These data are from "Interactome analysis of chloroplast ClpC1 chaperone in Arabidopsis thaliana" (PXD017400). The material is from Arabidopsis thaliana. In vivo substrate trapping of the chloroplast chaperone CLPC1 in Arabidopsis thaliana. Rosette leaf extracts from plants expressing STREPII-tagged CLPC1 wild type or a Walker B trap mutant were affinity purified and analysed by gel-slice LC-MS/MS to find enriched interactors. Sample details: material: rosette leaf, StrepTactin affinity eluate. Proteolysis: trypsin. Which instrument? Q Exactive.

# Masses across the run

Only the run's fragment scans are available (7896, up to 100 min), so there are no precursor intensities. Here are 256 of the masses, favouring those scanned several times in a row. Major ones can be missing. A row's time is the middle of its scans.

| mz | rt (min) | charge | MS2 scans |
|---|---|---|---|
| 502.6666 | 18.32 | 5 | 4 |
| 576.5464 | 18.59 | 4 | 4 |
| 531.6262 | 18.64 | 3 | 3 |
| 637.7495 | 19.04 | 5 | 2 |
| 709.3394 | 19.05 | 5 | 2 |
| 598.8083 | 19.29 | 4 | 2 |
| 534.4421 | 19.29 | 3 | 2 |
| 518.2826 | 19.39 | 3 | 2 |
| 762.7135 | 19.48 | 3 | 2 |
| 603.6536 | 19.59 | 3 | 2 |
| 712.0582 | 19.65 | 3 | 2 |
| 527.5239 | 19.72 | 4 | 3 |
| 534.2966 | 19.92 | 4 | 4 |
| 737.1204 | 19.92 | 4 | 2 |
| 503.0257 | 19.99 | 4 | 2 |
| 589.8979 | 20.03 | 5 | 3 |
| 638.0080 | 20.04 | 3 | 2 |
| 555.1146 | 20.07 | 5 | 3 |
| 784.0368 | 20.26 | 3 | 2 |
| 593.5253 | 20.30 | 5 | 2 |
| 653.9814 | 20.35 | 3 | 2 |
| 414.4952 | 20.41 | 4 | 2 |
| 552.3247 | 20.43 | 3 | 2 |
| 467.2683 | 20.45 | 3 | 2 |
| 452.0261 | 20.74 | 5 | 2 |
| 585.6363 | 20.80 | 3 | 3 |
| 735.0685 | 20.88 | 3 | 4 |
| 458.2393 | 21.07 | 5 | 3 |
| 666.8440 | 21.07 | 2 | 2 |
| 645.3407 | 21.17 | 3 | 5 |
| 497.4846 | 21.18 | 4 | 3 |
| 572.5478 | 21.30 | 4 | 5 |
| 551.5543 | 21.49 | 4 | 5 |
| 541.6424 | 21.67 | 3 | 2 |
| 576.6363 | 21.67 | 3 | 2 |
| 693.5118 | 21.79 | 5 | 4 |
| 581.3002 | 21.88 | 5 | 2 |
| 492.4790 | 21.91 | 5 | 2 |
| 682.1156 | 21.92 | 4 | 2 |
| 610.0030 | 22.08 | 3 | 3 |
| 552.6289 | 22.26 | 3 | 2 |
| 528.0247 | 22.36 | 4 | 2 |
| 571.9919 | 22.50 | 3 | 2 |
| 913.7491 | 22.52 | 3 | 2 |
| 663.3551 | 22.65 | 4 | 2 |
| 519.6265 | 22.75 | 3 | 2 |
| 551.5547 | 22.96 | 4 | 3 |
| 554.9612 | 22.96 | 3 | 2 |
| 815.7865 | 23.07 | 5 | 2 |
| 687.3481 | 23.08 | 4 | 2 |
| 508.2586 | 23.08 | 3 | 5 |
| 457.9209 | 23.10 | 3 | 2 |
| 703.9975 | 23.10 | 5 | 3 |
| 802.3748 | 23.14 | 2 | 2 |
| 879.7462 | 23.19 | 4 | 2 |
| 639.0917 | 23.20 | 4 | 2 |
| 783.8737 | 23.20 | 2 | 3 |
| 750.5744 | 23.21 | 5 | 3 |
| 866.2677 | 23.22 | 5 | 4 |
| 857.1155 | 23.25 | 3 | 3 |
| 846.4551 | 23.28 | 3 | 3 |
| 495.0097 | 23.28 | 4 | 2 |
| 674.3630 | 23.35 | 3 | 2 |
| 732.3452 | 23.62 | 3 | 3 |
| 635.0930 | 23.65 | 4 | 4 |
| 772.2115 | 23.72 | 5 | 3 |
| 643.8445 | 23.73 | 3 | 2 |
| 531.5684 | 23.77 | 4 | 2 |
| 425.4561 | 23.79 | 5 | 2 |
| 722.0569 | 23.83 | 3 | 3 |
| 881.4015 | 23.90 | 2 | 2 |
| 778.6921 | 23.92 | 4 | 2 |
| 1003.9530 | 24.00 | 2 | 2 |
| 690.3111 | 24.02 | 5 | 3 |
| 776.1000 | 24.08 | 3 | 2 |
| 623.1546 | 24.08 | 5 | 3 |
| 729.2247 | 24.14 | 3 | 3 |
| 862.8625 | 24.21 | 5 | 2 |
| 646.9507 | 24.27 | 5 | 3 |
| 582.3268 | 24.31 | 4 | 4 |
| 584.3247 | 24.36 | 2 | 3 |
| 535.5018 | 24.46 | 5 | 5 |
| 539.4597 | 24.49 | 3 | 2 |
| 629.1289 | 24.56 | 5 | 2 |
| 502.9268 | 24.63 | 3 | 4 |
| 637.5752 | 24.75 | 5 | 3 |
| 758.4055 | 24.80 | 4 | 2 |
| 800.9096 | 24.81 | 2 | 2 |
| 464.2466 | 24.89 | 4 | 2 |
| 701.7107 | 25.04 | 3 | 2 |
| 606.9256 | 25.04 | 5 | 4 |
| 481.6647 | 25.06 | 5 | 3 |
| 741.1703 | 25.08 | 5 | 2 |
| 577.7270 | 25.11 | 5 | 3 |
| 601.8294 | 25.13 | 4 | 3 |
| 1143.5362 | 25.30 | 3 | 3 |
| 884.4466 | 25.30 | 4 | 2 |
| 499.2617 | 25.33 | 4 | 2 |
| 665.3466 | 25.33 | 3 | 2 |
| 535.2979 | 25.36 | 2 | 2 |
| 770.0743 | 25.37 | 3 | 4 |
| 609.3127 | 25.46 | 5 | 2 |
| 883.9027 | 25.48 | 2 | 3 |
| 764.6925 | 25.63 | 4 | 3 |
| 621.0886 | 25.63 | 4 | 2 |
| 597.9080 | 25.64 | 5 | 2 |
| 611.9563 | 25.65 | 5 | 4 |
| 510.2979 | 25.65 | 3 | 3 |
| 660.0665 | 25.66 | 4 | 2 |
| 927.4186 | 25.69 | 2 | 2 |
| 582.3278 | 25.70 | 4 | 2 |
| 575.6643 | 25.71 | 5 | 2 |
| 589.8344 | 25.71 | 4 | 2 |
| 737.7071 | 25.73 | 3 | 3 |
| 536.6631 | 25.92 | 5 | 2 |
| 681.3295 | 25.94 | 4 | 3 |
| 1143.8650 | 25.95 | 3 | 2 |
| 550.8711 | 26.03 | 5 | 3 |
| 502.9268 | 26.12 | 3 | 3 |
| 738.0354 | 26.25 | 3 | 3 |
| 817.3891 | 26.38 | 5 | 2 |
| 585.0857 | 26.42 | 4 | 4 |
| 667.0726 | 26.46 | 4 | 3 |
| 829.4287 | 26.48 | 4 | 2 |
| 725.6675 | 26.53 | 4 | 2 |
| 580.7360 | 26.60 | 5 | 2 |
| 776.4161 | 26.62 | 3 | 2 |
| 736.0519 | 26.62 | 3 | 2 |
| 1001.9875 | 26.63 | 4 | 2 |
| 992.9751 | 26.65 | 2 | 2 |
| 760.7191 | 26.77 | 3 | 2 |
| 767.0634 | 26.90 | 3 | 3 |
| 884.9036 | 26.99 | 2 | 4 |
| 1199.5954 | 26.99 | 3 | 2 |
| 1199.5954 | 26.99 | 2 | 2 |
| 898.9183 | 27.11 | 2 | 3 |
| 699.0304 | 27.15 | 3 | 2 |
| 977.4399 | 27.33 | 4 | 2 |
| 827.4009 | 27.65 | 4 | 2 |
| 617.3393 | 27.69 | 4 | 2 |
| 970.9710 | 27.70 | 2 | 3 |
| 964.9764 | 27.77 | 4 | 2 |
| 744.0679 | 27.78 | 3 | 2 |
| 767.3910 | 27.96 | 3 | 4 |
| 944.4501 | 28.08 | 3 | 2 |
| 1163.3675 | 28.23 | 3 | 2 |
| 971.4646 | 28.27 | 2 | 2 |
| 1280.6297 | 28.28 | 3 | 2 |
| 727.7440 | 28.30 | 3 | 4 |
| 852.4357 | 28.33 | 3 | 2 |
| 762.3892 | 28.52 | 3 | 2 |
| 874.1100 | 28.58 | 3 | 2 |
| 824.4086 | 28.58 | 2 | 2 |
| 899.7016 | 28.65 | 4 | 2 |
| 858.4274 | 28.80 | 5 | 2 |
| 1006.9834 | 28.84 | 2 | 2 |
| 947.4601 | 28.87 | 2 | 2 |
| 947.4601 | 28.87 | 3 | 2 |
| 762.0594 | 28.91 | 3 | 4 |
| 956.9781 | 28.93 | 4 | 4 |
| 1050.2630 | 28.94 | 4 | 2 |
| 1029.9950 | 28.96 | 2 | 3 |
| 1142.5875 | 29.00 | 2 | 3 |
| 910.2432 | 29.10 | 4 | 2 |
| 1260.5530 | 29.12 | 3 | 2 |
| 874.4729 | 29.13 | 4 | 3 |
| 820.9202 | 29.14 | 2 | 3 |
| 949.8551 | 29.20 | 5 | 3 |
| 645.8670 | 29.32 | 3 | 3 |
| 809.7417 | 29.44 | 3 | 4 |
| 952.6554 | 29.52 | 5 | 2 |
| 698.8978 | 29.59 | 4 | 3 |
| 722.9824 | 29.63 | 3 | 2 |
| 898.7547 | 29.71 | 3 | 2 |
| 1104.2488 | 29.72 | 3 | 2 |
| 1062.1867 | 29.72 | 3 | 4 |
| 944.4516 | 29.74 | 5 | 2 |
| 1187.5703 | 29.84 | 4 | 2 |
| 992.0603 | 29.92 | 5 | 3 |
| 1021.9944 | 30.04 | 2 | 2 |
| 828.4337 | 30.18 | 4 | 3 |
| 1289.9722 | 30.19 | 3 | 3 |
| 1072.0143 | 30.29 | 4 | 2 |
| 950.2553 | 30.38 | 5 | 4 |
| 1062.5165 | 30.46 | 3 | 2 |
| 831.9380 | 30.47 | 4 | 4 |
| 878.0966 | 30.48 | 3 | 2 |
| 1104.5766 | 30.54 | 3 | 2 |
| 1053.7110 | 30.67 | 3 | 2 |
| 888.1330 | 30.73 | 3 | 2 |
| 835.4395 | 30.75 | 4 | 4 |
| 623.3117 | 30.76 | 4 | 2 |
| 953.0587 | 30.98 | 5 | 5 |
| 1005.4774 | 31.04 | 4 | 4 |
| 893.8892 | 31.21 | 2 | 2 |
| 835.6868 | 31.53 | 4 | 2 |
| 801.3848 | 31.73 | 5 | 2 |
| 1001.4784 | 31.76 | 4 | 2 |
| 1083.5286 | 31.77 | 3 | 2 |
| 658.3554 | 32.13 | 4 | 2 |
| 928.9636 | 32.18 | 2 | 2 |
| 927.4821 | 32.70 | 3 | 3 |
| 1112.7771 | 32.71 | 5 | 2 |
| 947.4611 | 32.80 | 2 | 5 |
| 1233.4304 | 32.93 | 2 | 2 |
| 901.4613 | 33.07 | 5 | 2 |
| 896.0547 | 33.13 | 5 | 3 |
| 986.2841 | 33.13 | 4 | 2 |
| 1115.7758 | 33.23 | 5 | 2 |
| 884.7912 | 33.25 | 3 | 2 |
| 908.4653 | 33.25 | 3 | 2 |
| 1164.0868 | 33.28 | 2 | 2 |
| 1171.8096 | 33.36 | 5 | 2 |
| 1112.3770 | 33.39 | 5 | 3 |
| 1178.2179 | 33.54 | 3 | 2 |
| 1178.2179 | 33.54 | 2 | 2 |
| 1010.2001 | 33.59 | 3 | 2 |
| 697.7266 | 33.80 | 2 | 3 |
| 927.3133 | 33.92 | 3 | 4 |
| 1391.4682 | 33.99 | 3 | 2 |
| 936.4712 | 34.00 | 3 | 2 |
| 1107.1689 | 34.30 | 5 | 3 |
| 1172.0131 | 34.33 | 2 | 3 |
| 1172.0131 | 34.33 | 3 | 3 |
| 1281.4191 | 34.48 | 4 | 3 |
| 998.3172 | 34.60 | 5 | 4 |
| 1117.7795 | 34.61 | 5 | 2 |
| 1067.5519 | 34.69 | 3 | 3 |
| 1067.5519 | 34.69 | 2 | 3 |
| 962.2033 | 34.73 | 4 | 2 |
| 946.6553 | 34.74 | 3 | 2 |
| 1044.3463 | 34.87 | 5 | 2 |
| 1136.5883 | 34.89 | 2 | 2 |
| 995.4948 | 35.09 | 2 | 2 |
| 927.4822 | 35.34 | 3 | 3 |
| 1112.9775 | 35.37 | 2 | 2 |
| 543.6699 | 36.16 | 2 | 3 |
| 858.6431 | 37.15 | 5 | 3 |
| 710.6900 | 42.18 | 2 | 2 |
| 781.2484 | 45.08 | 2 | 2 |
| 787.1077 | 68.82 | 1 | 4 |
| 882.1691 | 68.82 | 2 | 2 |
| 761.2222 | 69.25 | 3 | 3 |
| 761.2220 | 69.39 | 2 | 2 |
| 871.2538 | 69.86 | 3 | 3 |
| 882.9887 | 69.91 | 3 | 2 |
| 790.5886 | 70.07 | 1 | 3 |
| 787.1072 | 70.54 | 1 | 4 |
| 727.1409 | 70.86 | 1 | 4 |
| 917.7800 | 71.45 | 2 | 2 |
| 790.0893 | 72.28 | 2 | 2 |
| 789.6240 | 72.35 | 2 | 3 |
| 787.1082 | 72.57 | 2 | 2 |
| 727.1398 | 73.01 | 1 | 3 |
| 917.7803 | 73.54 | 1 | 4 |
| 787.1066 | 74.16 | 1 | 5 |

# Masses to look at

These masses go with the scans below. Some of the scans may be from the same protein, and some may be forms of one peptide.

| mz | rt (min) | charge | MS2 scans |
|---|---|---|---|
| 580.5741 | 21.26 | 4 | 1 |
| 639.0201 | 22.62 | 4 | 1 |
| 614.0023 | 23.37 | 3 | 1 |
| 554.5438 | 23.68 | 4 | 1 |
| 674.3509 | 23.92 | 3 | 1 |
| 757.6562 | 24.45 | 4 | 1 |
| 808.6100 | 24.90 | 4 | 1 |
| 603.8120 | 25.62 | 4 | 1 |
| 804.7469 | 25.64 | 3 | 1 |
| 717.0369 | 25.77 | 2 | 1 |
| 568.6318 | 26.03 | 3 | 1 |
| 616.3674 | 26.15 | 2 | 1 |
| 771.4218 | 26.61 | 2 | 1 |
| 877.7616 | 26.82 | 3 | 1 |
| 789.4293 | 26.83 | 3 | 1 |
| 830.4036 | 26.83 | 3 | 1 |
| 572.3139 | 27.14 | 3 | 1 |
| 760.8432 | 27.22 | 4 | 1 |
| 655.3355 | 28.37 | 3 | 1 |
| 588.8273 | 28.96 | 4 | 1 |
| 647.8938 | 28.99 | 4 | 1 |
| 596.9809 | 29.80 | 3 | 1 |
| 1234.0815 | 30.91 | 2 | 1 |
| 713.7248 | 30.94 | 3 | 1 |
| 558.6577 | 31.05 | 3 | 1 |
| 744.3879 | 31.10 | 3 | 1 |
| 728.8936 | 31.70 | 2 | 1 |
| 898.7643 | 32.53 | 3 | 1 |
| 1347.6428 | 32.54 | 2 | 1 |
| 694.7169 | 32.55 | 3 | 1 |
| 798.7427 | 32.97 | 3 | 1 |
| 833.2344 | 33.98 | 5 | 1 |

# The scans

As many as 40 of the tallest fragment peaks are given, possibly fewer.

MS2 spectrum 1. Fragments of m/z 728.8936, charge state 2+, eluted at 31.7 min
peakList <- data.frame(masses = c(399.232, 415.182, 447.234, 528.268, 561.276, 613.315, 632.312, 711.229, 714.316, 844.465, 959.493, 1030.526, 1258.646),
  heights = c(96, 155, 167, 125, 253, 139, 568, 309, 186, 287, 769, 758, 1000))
Proposed peptides:
  VVDLADIVANNWK	99%
Protein: Glyceraldehyde-3-phosphate dehydrogenase GAPA1, chloroplastic (GAPA1, P25856) (or a close relative)
Labelled peaks:
y11	1258.65
y8	959.49
y9	1030.53
y5	632.31
y7	844.47
y4	561.28
y3	447.23
int. DLAD	415.18
b6	613.32

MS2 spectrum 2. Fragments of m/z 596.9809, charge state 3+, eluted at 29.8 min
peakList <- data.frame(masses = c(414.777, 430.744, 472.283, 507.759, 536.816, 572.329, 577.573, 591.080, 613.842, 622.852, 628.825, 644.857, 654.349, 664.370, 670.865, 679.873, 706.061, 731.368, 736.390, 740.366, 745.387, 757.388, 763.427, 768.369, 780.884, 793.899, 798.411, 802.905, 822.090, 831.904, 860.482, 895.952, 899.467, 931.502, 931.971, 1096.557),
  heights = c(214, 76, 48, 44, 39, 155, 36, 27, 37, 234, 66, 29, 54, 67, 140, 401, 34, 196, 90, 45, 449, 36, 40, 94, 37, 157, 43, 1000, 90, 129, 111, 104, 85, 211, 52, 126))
Proposed peptides:
  ALDMNTAEDAIVRLTR	99%
Protein: Thiamine thiazole synthase, chloroplastic (THI1, Q38814)
Labelled peaks:
y14²⁺	802.91
y13²⁺	745.39
y12²⁺	679.87
y11²⁺	622.85
y7²⁺	414.78
y14-H2O²⁺	793.90
y10²⁺	572.33
y12-H2O²⁺	670.87
y13-H2O²⁺	736.39
y8²⁺	472.28
y9²⁺	536.82
y11-H2O²⁺	613.84
b14²⁺	757.39

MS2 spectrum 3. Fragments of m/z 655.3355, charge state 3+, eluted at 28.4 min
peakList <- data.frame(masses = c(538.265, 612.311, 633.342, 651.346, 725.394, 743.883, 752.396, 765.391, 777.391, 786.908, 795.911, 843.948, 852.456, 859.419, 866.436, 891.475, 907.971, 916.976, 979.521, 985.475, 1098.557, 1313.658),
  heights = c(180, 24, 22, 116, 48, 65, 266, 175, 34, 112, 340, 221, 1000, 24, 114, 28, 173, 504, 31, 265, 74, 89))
Proposed peptides:
  MELSPRAAELTNLFESR	99%
Protein: ATP synthase subunit alpha, mitochondrial (ATPA, P92549)
Labelled peaks:
y15²⁺	852.46
y16²⁺	916.98
y14²⁺	795.91
y13²⁺	752.40
b9	985.48
y15-NH3²⁺	843.95
y4	538.27
y6	765.39
y16-H2O²⁺	907.97
y5	651.35
y7	866.44
y14-H2O²⁺	786.91
b12	1313.66
b10	1098.56
y13-NH3²⁺	743.88
y8	979.52
y5-H2O	633.34

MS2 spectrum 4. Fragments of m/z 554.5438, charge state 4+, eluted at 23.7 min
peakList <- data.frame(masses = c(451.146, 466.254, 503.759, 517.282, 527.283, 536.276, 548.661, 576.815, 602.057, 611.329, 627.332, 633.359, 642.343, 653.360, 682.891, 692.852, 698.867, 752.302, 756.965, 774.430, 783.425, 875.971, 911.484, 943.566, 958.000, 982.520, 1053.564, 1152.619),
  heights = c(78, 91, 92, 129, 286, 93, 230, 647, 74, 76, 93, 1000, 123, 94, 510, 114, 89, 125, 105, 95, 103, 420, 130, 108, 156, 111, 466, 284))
Proposed peptides:
  TSLYGDDVVIVAAHRTPLC(+57.02)K	99%
Protein: 3-ketoacyl-CoA thiolase 2, peroxisomal (PED1, Q56WD9)
Labelled peaks:
y11²⁺	633.36
y10²⁺	576.82
y12²⁺	682.89
y9	1053.56
y16²⁺	875.97
y9²⁺	527.28
y10	1152.62
y7	911.48
y4	517.28
b7	752.30
y8	982.52
y6	774.43
int. YGDD	451.15

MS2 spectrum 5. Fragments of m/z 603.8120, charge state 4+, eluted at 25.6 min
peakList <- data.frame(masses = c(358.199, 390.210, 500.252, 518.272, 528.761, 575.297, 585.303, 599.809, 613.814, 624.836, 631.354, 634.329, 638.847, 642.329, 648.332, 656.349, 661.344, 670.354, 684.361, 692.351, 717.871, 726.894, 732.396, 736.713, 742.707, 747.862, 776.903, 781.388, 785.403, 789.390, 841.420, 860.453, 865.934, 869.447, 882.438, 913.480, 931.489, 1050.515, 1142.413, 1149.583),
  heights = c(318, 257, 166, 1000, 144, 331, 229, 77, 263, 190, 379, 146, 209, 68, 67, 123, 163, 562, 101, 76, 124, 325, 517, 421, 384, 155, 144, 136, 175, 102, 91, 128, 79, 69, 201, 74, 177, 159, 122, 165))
Proposed peptides:
  SVSDADIRKYQAFAQTLQQSR	90%
Protein: Cell division control protein 48 homolog A (CDC48A, P54609) (or a close relative)
Labelled peaks:
y4	518.27
y6	732.40
y19³⁺	742.71
y5	631.35
y10²⁺	575.30
y3	390.21
b16-H2O²⁺	882.44
y8	931.49
y4-H2O	500.25
y10	1149.58
b14²⁺	776.90
y7	860.45
y8-H2O	913.48

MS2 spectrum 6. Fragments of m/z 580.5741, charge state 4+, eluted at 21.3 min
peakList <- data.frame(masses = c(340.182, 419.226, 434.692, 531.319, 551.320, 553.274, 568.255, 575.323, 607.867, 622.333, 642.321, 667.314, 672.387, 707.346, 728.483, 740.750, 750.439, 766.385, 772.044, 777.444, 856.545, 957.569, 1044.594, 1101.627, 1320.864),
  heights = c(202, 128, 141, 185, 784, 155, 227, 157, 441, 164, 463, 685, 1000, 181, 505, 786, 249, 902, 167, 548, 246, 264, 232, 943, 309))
Proposed peptides:
  VGGSTHQVPIEIGSTQGKALAIR	90%
Protein: Small ribosomal subunit protein uS7cz/uS7cy (rps7-A, P61841)
Labelled peaks:
y13²⁺	672.39
y11	1101.63
b8	766.39
y22³⁺	740.75
y11²⁺	551.32
b7	667.31
y15²⁺	777.44
y7	728.48
y12²⁺	607.87
y9	957.57
y8	856.55
y20-H2O²⁺	1044.59

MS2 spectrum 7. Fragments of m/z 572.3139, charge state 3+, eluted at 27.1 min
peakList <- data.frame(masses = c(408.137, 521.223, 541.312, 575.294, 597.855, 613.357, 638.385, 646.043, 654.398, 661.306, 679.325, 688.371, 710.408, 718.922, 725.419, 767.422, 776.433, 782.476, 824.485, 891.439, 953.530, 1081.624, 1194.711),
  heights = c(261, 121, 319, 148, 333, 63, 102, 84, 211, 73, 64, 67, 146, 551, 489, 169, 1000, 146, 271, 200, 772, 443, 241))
Proposed peptides:
  YDEIIKEVSSYLKK	99%
Protein: Elongation factor 1-alpha 1 (A1, P0DH99)
Labelled peaks:
y13²⁺	776.43
y8	953.53
y12²⁺	718.92
y6	725.42
y9	1081.62
y10²⁺	597.86
y9²⁺	541.31
y7	824.49
b3	408.14
y10	1194.71
y11²⁺	654.40
b7	891.44
y13-H2O²⁺	767.42
y12-NH3²⁺	710.41
b4	521.22
y5	638.39

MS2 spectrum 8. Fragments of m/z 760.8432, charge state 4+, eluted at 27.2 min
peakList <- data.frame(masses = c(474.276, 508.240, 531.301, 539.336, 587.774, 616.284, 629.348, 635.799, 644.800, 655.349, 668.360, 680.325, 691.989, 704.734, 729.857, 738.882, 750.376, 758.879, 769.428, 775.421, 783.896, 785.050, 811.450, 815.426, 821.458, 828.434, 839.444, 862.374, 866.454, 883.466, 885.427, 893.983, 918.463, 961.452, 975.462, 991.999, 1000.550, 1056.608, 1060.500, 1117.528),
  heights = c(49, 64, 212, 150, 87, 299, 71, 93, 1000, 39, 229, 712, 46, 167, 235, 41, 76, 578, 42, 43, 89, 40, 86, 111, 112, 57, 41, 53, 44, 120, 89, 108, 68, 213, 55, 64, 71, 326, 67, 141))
Proposed peptides:
  SYDGISWALDEDTEVAGGGGGGMFHGGGKGR	90%
Protein: Tetratricopeptide repeat (TPR)-like superfamily protein (At5g20190, F4K464)
Labelled peaks:
y15²⁺	644.80
y16²⁺	680.33
y14²⁺	616.28
y17²⁺	729.86
y7	668.36
y6	531.30
y12	1117.53
y8	815.43
y13²⁺	587.77
y11	1060.50
b9-H2O	975.46
b8-H2O	862.37
y5	474.28

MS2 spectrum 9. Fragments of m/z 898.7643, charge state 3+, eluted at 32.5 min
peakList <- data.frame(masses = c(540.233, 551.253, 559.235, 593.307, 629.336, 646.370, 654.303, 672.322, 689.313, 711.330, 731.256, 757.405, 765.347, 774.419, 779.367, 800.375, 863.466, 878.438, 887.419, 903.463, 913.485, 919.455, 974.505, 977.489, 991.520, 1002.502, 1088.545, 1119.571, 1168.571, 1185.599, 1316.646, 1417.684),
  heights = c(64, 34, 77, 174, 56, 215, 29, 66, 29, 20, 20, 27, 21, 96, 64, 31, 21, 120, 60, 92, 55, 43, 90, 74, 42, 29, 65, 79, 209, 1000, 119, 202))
Proposed peptides:
  SAAEEALQSFSGVTMPNAEQPFRLN	99%
Protein: Polyadenylate-binding protein RBP47A (RBP47A, F4I3B3)
Labelled peaks:
y10	1185.60
y5	646.37
y21²⁺	1168.57
y12	1417.68
y10²⁺	593.31
y11	1316.65
y6	774.42
y7	903.46
y8	974.51
b6	559.24
b7	672.32
y9	1088.55
b9	887.42
y5-NH3	629.34
b8	800.38
b7-H2O	654.30
y6-NH3	757.41

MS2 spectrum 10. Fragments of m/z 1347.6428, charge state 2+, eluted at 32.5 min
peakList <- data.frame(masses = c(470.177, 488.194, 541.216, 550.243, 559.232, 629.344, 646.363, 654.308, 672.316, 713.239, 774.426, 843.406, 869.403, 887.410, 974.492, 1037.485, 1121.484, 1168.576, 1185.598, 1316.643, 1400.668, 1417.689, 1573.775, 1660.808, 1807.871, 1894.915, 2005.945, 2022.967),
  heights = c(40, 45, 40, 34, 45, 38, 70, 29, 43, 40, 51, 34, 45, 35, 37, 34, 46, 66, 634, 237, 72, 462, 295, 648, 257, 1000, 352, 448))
Same neutral mass as scan 9, at another charge and at about the same time. Shared peaks include scan 9's b9, y5, y6, y8, y10, y11, y12 and y21²⁺.
Proposed peptides:
  SAAEEALQSFSGVTMPNAEQPFRLN	99%
Protein: Polyadenylate-binding protein RBP47A (RBP47A, F4I3B3)
Labelled peaks:
y17	1894.92
y15	1660.81
y10	1185.60
y12	1417.69
y18	2022.97
y18-NH3	2005.95
y14	1573.78
y16	1807.87
y11	1316.64
y12-NH3	1400.67
y5	646.36
y21²⁺	1168.58
y6	774.43
b6	559.23
b5	488.19
b9-H2O	869.40
b7	672.32
b6-H2O	541.22
y5-NH3	629.34
y8	974.49
b9	887.41
b7-H2O	654.31

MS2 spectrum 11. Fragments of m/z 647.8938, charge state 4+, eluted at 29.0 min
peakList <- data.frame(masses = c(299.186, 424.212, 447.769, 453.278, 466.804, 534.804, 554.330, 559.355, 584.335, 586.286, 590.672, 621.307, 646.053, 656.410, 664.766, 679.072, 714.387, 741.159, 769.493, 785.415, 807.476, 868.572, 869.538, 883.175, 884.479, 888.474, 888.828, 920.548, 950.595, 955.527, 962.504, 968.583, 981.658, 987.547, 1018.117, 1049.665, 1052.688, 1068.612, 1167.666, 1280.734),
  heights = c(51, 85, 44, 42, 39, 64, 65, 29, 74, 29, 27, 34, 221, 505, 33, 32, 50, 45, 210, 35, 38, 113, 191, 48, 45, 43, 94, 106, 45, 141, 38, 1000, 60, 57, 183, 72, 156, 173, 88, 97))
Proposed peptides:
  AAALNIVPTSTGAAKAVALVLPNLKGK	90%
Protein: Glyceraldehyde-3-phosphate dehydrogenase GAPA1, chloroplastic (GAPA1, P25856) (or a close relative)
Labelled peaks:
y20²⁺	968.58
y6	656.41
y20³⁺	646.05
y7	769.49
y18²⁺	869.54
y21²⁺	1018.12
y10	1052.69
y8	868.57
b5-NH3	424.21
b6	554.33
y9	981.66
y21³⁺	679.07
y5	559.36

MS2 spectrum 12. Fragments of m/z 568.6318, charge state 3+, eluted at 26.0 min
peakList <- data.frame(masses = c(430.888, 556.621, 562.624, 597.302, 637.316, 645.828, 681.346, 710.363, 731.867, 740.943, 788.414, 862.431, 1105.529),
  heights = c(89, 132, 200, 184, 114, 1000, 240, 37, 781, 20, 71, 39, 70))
Proposed peptides:
  QLTAPAGWSGRFWAR	90%
Protein: Pathogenesis-related protein 5 (At1g75040, P28493)
Labelled peaks:
y11²⁺	645.83
y13²⁺	731.87
y12²⁺	681.35
precursor-H2O³⁺	562.62
y10²⁺	597.30
y11-NH3²⁺	637.32
y14²⁺	788.41
y9-NH3	1105.53
y7-NH3	862.43

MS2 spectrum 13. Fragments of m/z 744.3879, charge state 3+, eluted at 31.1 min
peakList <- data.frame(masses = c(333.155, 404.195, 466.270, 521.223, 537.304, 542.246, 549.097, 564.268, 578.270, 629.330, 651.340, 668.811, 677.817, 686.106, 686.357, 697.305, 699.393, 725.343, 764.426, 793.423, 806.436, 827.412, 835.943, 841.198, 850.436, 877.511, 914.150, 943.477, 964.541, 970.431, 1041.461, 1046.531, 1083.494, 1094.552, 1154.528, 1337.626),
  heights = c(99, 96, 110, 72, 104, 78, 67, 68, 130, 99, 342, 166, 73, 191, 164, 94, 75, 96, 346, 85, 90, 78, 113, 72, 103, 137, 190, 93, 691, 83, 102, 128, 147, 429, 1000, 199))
Proposed peptides:
  IMNVGHETSNALSLINAFAKT	90%
Protein: Ripening-related protein-like (Q8L8T0)
Labelled peaks:
b11	1154.53
y9	964.54
y7	764.43
y6	651.34
b13-NH3	1337.63
b13-H2O²⁺	668.81
b10	1083.49
y8	877.51
y4	466.27
y5	537.30
y16-NH3²⁺	850.44
int. NAF	333.16
b10²⁺	542.25
b13²⁺	677.82

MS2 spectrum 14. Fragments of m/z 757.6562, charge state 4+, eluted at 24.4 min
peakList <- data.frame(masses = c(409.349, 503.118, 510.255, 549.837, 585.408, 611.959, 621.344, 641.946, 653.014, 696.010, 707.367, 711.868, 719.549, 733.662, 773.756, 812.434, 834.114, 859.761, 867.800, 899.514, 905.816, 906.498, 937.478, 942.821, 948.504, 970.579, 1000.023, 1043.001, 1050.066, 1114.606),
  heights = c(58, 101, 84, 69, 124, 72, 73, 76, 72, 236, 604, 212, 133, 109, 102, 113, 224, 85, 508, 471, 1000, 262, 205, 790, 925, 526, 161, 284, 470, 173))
Proposed peptides:
  ALQNTC(+57.02)LKTWGGKEENVKAAQDILLAR	90%
Protein: Fructose-bisphosphate aldolase 1, chloroplastic (FBA1, Q9SJU4)
Labelled peaks:
y24³⁺	905.82
y25³⁺	948.50
y9	970.58
y23³⁺	867.80
y8	899.51
y19²⁺	1050.07
y17²⁺	906.50
y22³⁺	834.11
y5	585.41
y10²⁺	549.84

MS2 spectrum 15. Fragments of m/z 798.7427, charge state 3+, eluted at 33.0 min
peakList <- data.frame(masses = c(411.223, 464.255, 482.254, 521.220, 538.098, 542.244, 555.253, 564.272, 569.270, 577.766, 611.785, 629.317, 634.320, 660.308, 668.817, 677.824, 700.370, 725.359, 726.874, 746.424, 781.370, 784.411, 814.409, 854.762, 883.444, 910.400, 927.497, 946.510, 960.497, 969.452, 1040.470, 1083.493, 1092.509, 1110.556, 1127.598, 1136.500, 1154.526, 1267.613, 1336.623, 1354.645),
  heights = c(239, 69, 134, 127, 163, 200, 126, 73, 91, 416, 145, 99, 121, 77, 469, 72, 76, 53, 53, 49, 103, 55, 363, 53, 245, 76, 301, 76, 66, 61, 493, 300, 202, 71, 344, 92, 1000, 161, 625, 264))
Against scan 13, the neutral mass is about 163.06 Da heavier. Recurring here: scan 13's b10, b10²⁺, b11 and b13²⁺. Moved by the same mass: scan 13's y5 to 700.37 (y6 here), y6 to 814.41 (y7 here), y7 to 927.50 (y8 here), y9 to 1127.60 (y10 here).
Proposed peptides:
  IMNVGHETSNALSLINAFAKTY	99%
Protein: Ripening-related protein-like (Q8L8T0)
Labelled peaks:
b11	1154.53
b13-H2O	1336.62
b13-H2O²⁺	668.82
b11²⁺	577.77
y7	814.41
y10	1127.60
y8	927.50
b10	1083.49
b13	1354.65
b17²⁺	883.44
y3	411.22
b10²⁺	542.24
b12	1267.61
y4	482.25
b12²⁺	634.32
b7	781.37
y5	629.32
b11-H2O	1136.50
y6	700.37
b13²⁺	677.82
y8²⁺	464.26
y18-NH3²⁺	960.50
b9	969.45
b14-H2O²⁺	725.36

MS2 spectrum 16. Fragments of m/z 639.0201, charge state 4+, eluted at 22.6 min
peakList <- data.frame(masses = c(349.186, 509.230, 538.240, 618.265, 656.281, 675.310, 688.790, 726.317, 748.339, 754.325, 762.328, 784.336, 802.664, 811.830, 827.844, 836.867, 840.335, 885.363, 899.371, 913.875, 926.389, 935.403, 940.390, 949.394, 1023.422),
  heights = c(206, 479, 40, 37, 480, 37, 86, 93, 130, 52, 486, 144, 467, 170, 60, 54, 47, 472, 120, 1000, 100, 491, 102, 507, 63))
Proposed peptides:
  FGDENERSRAMTEMN(+0.98)GAFC(+57.02)SSR	90%
Protein: Polyadenylate-binding protein RBP47A (RBP47A, F4I3B3)
Labelled peaks:
b16²⁺	913.88
b17²⁺	949.39
b13²⁺	762.33
y5	656.28
b15²⁺	885.36
y21³⁺	802.66
y3	349.19
y7	784.34
y8	899.37
b17-H2O²⁺	940.39
b14²⁺	827.84

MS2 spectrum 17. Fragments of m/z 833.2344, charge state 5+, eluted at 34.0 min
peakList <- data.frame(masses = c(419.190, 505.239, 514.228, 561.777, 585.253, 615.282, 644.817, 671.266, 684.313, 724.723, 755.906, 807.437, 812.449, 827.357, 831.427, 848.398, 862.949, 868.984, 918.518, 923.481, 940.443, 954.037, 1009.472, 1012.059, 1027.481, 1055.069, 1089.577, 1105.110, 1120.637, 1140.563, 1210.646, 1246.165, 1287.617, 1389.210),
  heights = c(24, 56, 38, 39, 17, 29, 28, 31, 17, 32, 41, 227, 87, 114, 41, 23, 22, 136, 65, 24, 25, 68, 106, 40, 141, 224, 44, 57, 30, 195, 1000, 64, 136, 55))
Proposed peptides:
  RASENGPDLSIFVGDLAPDVSDAVLLETFAGRYPSVKGAK	90%
Protein: Polyadenylate-binding protein RBP47A (RBP47A, F4I3B3)
Labelled peaks:
y23²⁺	1210.65
y23³⁺	807.44
y20²⁺	1055.07
b11	1140.56
b10	1027.48
y16²⁺	868.98
b12	1287.62
b8	827.36
b10-H2O	1009.47
y15²⁺	812.45
y18²⁺	954.04
y17²⁺	918.52
y24²⁺	1246.17
b10-H2O²⁺	505.24
y14²⁺	755.91
b11-H2O²⁺	561.78
b6	615.28
b9	940.44
int. FVGD	419.19
b17-H2O²⁺	862.95
int. PDVSDA	585.25

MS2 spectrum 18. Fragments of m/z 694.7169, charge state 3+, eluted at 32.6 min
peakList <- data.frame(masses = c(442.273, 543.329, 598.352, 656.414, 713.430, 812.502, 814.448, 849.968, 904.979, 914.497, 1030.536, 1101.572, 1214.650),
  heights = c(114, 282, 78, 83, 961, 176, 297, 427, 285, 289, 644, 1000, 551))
Proposed peptides:
  AALQAGIDKLADCVGLTLGPR	99%
Protein: Chaperonin 60 subunit alpha 1, chloroplastic (CPN60A1, P21238)
Labelled peaks:
y11	1101.57
y7	713.43
y10	1030.54
y12	1214.65
y17²⁺	849.97
y16²⁺	814.45
y18-H2O²⁺	904.98
y5	543.33
y8	812.50
y4	442.27
y6	656.41

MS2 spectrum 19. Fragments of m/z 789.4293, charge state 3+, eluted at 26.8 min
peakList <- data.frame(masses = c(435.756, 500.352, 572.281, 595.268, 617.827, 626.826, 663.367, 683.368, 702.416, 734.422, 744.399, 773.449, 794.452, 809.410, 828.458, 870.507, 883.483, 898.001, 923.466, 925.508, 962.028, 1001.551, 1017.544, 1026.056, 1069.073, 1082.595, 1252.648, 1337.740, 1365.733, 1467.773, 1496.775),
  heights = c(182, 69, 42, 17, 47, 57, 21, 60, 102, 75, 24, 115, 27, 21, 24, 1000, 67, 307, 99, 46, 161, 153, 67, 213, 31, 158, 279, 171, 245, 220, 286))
Proposed peptides:
  AMIQQPRVPSSGLMPASDVLIR	90%
Protein: ATP-dependent Clp protease proteolytic subunit-related protein 3, chloroplastic (CLPR3, Q8L770)
Labelled peaks:
y8	870.51
y17²⁺	898.00
b14	1496.78
b12	1252.65
b13	1365.73
y19²⁺	1026.06
y8²⁺	435.76
a13	1337.74
y18²⁺	962.03
y20²⁺	1082.60
y9	1001.55
y7	773.45
y6	702.42
y4	500.35
y19-NH3²⁺	1017.54
b13²⁺	683.37
b12²⁺	626.83
b12-H2O²⁺	617.83
b5	572.28

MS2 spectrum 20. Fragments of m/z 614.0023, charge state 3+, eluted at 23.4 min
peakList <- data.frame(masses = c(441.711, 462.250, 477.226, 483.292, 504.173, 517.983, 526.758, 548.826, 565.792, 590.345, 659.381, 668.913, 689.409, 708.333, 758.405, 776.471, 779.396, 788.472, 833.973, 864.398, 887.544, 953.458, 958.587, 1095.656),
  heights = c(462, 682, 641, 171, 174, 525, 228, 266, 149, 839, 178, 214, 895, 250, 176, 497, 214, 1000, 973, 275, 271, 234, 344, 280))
Proposed peptides:
  (+42.01)-MDSQIKHAVVVKVMGR	99%
Protein: Small ribosomal subunit protein eS28z/eS28y (RPS28A, Q9SR73) (or a close relative)
Labelled peaks:
y7	788.47
y15²⁺	833.97
y6	689.41
y5	590.35
y4	462.25
b8²⁺	477.23
y14²⁺	776.47
b7²⁺	441.71
y9	958.59
y10	1095.66
b7-H2O	864.40
y8	887.54
b8	953.46
b9²⁺	526.76
y12²⁺	668.91
b4	504.17

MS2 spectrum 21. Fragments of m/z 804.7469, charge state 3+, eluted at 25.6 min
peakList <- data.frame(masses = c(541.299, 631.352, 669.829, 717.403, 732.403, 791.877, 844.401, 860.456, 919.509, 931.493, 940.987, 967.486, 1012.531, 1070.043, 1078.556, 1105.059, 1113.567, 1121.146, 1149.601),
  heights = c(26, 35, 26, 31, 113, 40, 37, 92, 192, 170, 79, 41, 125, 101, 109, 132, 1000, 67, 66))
Same neutral mass as scan 5, at another charge and at about the same time. Recurring here: scan 5's y5, y6, y7, y8 and y10.
Proposed peptides:
  SVSDADIRKYQAFAQTLQQSR	99%
Protein: Cell division control protein 48 homolog A (CDC48A, P54609) (or a close relative)
Labelled peaks:
y19²⁺	1113.57
y15²⁺	919.51
y8	931.49
y19-NH3²⁺	1105.06
y17²⁺	1012.53
y6	732.40
y9	1078.56
y18²⁺	1070.04
y7	860.46
y10	1149.60
b8	844.40
y5	631.35

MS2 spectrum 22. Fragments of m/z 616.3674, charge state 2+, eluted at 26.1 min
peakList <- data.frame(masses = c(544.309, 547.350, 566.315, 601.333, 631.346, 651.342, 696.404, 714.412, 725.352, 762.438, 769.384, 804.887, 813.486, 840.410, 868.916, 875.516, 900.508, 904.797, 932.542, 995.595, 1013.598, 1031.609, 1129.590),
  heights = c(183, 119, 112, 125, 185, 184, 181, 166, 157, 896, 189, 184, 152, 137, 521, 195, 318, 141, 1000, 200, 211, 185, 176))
Proposed peptides:
  SLVGLGGTKSISI	99%
Protein: Keratin, type II cytoskeletal 2 epidermal (KRT2, P35908, Homo sapiens) (or a close relative), a common contaminant
Labelled peaks:
y10	932.54
y8	762.44
b10	900.51
b11	1013.60
b11-H2O	995.60
y9	875.52
y11	1031.61
b9	813.49
y5	547.35

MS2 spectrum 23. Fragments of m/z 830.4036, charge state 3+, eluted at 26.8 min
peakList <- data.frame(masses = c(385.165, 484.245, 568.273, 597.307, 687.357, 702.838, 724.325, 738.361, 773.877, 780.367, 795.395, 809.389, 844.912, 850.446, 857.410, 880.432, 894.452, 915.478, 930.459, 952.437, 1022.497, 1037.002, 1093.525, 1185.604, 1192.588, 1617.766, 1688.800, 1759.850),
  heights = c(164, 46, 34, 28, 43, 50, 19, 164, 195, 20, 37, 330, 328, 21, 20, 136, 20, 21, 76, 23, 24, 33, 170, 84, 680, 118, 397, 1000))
Proposed peptides:
  AVEIHHGWYVPDAAAAAPSEAVPM	90%
Protein: Small ribosomal subunit protein bS20c (RPS20, Q9ASV6)
Labelled peaks:
b17	1759.85
b10	1192.59
b16	1688.80
b15²⁺	809.39
b16²⁺	844.91
b14²⁺	773.88
b9	1093.53
b13²⁺	738.36
b17²⁺	880.43
b15	1617.77
b8	930.46
b12²⁺	702.84
b6	687.36
b20²⁺	1037.00

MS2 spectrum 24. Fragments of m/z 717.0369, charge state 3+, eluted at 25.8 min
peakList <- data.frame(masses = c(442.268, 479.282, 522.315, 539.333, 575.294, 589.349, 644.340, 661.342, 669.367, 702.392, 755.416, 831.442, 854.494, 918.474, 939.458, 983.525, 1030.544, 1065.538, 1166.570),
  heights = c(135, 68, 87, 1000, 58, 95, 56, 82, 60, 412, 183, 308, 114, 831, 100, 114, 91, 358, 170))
Proposed peptides:
  TPTKPMVVETFSEYPPLGR	90%
Protein: Elongation factor 1-alpha 1 (A1, P0DH99)
Labelled peaks:
y5	539.33
y8	918.47
y6	702.39
y9	1065.54
y7	831.44
b7	755.42
b8	854.49
b9	983.53

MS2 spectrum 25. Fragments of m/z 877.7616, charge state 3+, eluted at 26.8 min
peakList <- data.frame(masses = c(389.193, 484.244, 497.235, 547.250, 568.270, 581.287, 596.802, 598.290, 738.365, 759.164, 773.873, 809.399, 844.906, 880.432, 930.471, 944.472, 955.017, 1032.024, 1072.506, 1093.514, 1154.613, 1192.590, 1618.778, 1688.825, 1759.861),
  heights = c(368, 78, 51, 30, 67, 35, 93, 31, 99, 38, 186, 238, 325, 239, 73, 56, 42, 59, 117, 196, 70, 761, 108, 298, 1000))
Relative to scan 23, this peptide measures about 142.07 Da heavier. Recurring here: that scan's b10, b13²⁺, b14²⁺, b15²⁺, b16, b16²⁺, b17 and b17²⁺.
Proposed peptides:
  AVEIHHGWYVPDAAAAAPSEAVPMAA	90%
Protein: Small ribosomal subunit protein bS20c (RPS20, Q9ASV6)
Labelled peaks:
b17	1759.86
b10	1192.59
b16²⁺	844.91
b16	1688.83
b17²⁺	880.43
b15²⁺	809.40
b9	1093.51
b14²⁺	773.87
b21²⁺	1072.51
b13²⁺	738.37
b10²⁺	596.80
int. PSEAV	484.24
b8	930.47
int. PDAAAA	497.24

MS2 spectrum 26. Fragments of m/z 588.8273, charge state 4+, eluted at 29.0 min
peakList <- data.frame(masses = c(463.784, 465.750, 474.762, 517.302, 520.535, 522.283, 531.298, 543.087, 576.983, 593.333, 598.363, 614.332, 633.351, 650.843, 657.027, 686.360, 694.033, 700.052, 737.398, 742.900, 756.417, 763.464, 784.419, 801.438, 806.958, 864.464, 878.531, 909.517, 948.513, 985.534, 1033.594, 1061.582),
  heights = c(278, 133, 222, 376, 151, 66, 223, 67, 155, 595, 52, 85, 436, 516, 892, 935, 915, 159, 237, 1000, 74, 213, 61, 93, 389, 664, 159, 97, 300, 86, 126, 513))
Proposed peptides:
  AALQAGIDKLADC(+57.02)VGLTLGPRGR	99%
Protein: Chaperonin 60 subunit alpha 1, chloroplastic (CPN60A1, P21238)
Labelled peaks:
y14²⁺	742.90
y13²⁺	686.36
y19³⁺	657.03
y16²⁺	864.46
y11²⁺	593.33
y12²⁺	650.84
y18³⁺	633.35
y15²⁺	806.96
y9²⁺	463.78
y21³⁺	737.40
y9-NH3	909.52
y17³⁺	614.33

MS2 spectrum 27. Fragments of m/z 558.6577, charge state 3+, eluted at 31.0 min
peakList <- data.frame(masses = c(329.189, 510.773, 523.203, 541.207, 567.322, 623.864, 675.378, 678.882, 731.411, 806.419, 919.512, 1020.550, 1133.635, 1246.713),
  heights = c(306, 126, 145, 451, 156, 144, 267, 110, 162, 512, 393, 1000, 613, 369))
Proposed peptides:
  IVSQLLTLMDGLKSR	99%
Protein: Cell division control protein 48 homolog A (CDC48A, P54609) (or a close relative)
Labelled peaks:
y9	1020.55
y10	1133.64
y7	806.42
y11	1246.71
y6-H2O²⁺	329.19
y6	675.38
y13²⁺	731.41
y10²⁺	567.32
y11²⁺	623.86
y12-H2O²⁺	678.88

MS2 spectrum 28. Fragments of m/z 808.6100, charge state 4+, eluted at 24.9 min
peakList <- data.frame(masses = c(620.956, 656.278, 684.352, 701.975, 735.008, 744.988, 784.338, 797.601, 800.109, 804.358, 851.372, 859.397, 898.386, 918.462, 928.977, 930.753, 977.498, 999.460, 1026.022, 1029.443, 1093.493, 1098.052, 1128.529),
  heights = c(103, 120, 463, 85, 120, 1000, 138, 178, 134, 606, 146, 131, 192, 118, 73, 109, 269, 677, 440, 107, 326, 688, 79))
Proposed peptides:
  GYGFVRFGDENERSRAMTEMNGAFC(+57.02)SSR	90%
Protein: Polyadenylate-binding protein RBP47A (RBP47A, F4I3B3)
Labelled peaks:
y19³⁺	744.99
b9	999.46
precursor-NH3⁴⁺	804.36
b19-NH3²⁺	1093.49
y8	898.39
y22³⁺	851.37
y7	784.34
b23³⁺	859.40
b19³⁺	735.01
y5	656.28
y9	1029.44
y16³⁺	620.96
y18³⁺	701.98
b10	1128.53

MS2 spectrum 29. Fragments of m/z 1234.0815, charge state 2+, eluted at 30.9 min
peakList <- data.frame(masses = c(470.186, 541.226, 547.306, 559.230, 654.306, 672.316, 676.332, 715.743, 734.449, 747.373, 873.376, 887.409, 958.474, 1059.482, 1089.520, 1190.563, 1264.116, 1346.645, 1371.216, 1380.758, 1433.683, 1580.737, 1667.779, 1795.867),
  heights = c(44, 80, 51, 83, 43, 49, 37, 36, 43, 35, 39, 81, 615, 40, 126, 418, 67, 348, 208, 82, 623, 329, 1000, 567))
Relative to scan 10, the neutral mass is about 227.12 Da lighter. Recurring here: that scan's b6, b7 and b9. Shifted by that mass: scan 10's y6 to 547.31 (y4 here), y8 to 747.37 (y6 here), y10 to 958.47 (y8 here), y11 to 1089.52 (y9 here), y12 to 1190.56 (y10 here).
Proposed peptides:
  SAAEEALQSFSGVTMPNAEQPFR	99%
Protein: Polyadenylate-binding protein RBP47A (RBP47A, F4I3B3)
Labelled peaks:
y15	1667.78
y13	1433.68
y8	958.47
y16	1795.87
y10	1190.56
y12	1346.65
y14	1580.74
y9	1089.52
b6	559.23
b9	887.41
b6-H2O	541.23
y4	547.31
b7	672.32
b5-H2O	470.19
b7-H2O	654.31
y5	676.33
y6	747.37

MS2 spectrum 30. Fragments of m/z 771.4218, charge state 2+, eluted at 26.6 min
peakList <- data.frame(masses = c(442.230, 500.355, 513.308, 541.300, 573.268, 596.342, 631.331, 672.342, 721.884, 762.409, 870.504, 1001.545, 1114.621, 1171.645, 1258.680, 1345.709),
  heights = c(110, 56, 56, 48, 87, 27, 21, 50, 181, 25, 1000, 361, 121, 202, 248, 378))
Compared with scan 19, this peptide measures about 824.44 Da lighter. The peaks in common include that scan's y4, y8 and y9. Moved by the same mass: scan 19's b13 to 541.30 (b6 here), b14 to 672.34 (b7 here).
Proposed peptides:
  VPSSGLMPASDVLIR	99%
Protein: ATP-dependent Clp protease proteolytic subunit-related protein 3, chloroplastic (CLPR3, Q8L770)
Labelled peaks:
y8	870.50
y13	1345.71
y9	1001.55
y12	1258.68
y11	1171.65
y14²⁺	721.88
y10	1114.62
int. PSSGL	442.23
int. PSSGLM	573.27
y4	500.36
b7	672.34
b6	541.30
precursor-H2O²⁺	762.41

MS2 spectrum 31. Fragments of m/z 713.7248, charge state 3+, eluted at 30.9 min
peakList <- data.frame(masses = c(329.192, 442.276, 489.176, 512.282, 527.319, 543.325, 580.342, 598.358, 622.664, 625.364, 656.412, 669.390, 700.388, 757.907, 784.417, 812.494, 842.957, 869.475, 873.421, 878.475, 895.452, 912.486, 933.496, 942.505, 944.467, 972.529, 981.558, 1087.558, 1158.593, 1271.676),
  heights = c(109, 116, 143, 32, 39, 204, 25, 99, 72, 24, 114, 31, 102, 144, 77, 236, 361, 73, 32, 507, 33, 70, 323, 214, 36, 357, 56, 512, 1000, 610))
Compared with scan 18, this peptide measures about 57.02 Da heavier. Recurring here: that scan's y4, y5, y6 and y8. Shifted by that mass, divided by the ion's charge: that scan's y10 to 1087.56, y11 to 1158.59, y12 to 1271.68, y16²⁺ to 842.96, y17²⁺ to 878.48.
Proposed peptides:
  AALQAGIDKLADC(+57.02)VGLTLGPR	99%
Protein: Chaperonin 60 subunit alpha 1, chloroplastic (CPN60A1, P21238)
Labelled peaks:
y11	1158.59
y12	1271.68
y10	1087.56
y17²⁺	878.48
y16²⁺	842.96
y9	972.53
y18-H2O²⁺	933.50
y8	812.49
y18²⁺	942.51
y5	543.33
y14²⁺	757.91
y4	442.28
y6	656.41
y3	329.19
y13²⁺	700.39
y17-H2O²⁺	869.48
b6	512.28
b7	625.36

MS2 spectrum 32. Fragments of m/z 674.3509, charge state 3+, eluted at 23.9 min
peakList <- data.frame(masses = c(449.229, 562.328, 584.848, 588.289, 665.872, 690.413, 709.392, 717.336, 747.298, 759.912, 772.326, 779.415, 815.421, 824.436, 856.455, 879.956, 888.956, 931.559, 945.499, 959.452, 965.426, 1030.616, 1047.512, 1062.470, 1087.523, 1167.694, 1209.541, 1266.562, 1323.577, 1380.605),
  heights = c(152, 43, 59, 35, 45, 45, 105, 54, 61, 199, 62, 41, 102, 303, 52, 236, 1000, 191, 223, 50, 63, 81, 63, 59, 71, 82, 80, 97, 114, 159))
Proposed peptides:
  MIEETSYHVLQKITGSGK	99%
Protein: UPF0496 protein At3g28290 (At3g28290, P0DI78)
Labelled peaks:
y16²⁺	888.96
y15²⁺	824.44
y16-H2O²⁺	879.96
y17²⁺	945.50
y14²⁺	759.91
y9	931.56
y5	449.23
y13²⁺	709.39
y15-H2O²⁺	815.42
y11	1167.69
y10	1030.62
y7	690.41
y12²⁺	665.87
y6	562.33

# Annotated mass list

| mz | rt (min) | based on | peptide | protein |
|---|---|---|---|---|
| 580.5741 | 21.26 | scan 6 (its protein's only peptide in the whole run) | VGGSTHQVPIEIGSTQGKALAIR | rps7-A (rests on one peptide) |
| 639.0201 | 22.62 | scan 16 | FGDENERSRAMTEMN(+0.98)GAFC(+57.02)SSR | RBP47A |
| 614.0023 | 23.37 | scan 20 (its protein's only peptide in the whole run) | (+42.01)-MDSQIKHAVVVKVMGR | RPS28A (or a close relative) (rests on one peptide) |
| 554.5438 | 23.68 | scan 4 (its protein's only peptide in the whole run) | TSLYGDDVVIVAAHRTPLC(+57.02)K | PED1 (rests on one peptide) |
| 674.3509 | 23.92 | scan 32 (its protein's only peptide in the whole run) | MIEETSYHVLQKITGSGK | At3g28290 (rests on one peptide) |
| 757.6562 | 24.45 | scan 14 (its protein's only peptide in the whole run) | ALQNTC(+57.02)LKTWGGKEENVKAAQDILLAR | FBA1 (rests on one peptide) |
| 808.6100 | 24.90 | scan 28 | GYGFVRFGDENERSRAMTEMNGAFC(+57.02)SSR | RBP47A |
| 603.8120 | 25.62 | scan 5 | SVSDADIRKYQAFAQTLQQSR | CDC48A (or a close relative) |
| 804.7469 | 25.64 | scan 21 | SVSDADIRKYQAFAQTLQQSR | CDC48A (or a close relative) |
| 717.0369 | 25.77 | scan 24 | TPTKPMVVETFSEYPPLGR | A1 |
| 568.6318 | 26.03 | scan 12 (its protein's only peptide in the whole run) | QLTAPAGWSGRFWAR | At1g75040 (rests on one peptide) |
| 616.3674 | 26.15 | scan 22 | SLVGLGGTKSISI | KRT2 of Homo sapiens (or a close relative), a contaminant |
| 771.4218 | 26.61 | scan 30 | VPSSGLMPASDVLIR | CLPR3 |
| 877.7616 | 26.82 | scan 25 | AVEIHHGWYVPDAAAAAPSEAVPMAA | RPS20 |
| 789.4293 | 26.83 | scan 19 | AMIQQPRVPSSGLMPASDVLIR | CLPR3 |
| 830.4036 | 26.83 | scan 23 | AVEIHHGWYVPDAAAAAPSEAVPM | RPS20 |
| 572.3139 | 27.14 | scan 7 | YDEIIKEVSSYLKK | A1 |
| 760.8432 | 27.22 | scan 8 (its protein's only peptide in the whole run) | SYDGISWALDEDTEVAGGGGGGMFHGGGKGR | Tetratricopeptide repeat (TPR)-like superfamily protein (F4K464) (rests on one peptide) |
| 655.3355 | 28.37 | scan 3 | MELSPRAAELTNLFESR | ATPA |
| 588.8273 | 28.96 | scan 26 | AALQAGIDKLADC(+57.02)VGLTLGPRGR | CPN60A1 |
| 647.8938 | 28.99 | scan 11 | AAALNIVPTSTGAAKAVALVLPNLKGK | GAPA1 (or a close relative) |
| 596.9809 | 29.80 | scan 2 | ALDMNTAEDAIVRLTR | THI1 |
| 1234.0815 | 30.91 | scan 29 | SAAEEALQSFSGVTMPNAEQPFR | RBP47A |
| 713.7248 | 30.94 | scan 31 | AALQAGIDKLADC(+57.02)VGLTLGPR | CPN60A1 |
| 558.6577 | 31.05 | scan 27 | IVSQLLTLMDGLKSR | CDC48A (or a close relative) |
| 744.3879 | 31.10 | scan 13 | IMNVGHETSNALSLINAFAKT | Ripening-related protein-like (Q8L8T0) |
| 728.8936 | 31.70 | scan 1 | VVDLADIVANNWK | GAPA1 (or a close relative) |
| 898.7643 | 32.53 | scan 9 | SAAEEALQSFSGVTMPNAEQPFRLN | RBP47A |
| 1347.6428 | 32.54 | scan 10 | SAAEEALQSFSGVTMPNAEQPFRLN | RBP47A |
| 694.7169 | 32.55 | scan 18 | AALQAGIDKLADCVGLTLGPR | CPN60A1 |
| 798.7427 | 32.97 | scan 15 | IMNVGHETSNALSLINAFAKTY | Ripening-related protein-like (Q8L8T0) |
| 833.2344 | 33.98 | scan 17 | RASENGPDLSIFVGDLAPDVSDAVLLETFAGRYPSVKGAK | RBP47A |

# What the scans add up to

- Scans 1 and 11: 2 peptides of Glyceraldehyde-3-phosphate dehydrogenase GAPA1, chloroplastic (GAPA1, P25856). These scans cover residues 261-287 and 384-396 of its 396 residues. Each could also come from a close relative.
- Scans 5, 21 and 27: 2 peptides of Cell division control protein 48 homolog A (CDC48A, P54609). These scans cover residues 327-341 and 750-770 of its 809 residues. Each could also come from a close relative.
- Scans 7 and 24: 2 peptides of Elongation factor 1-alpha 1 (A1, P0DH99). These scans cover residues 167-180 and 393-411 of its 449 residues.
- Scans 9, 10, 16, 17, 28 and 29: 5 peptides of Polyadenylate-binding protein RBP47A (RBP47A, F4I3B3). These scans cover residues 171-195, 205-244 and 256-283 of its 445 residues.
- Scans 13 and 15: 2 peptides of Ripening-related protein-like (Q8L8T0). These scans cover residues 181-202 of its 202 residues.
- Scans 18, 26 and 31: 2 peptides of Chaperonin 60 subunit alpha 1, chloroplastic (CPN60A1, P21238). These scans cover residues 59-81 of its 586 residues.
- Scans 19 and 30: 2 peptides of ATP-dependent Clp protease proteolytic subunit-related protein 3, chloroplastic (CLPR3, Q8L770). These scans cover residues 231-252 of its 330 residues.
- Scans 23 and 25: 2 peptides of Small ribosomal subunit protein bS20c (RPS20, Q9ASV6). These scans cover residues 177-202 of its 202 residues.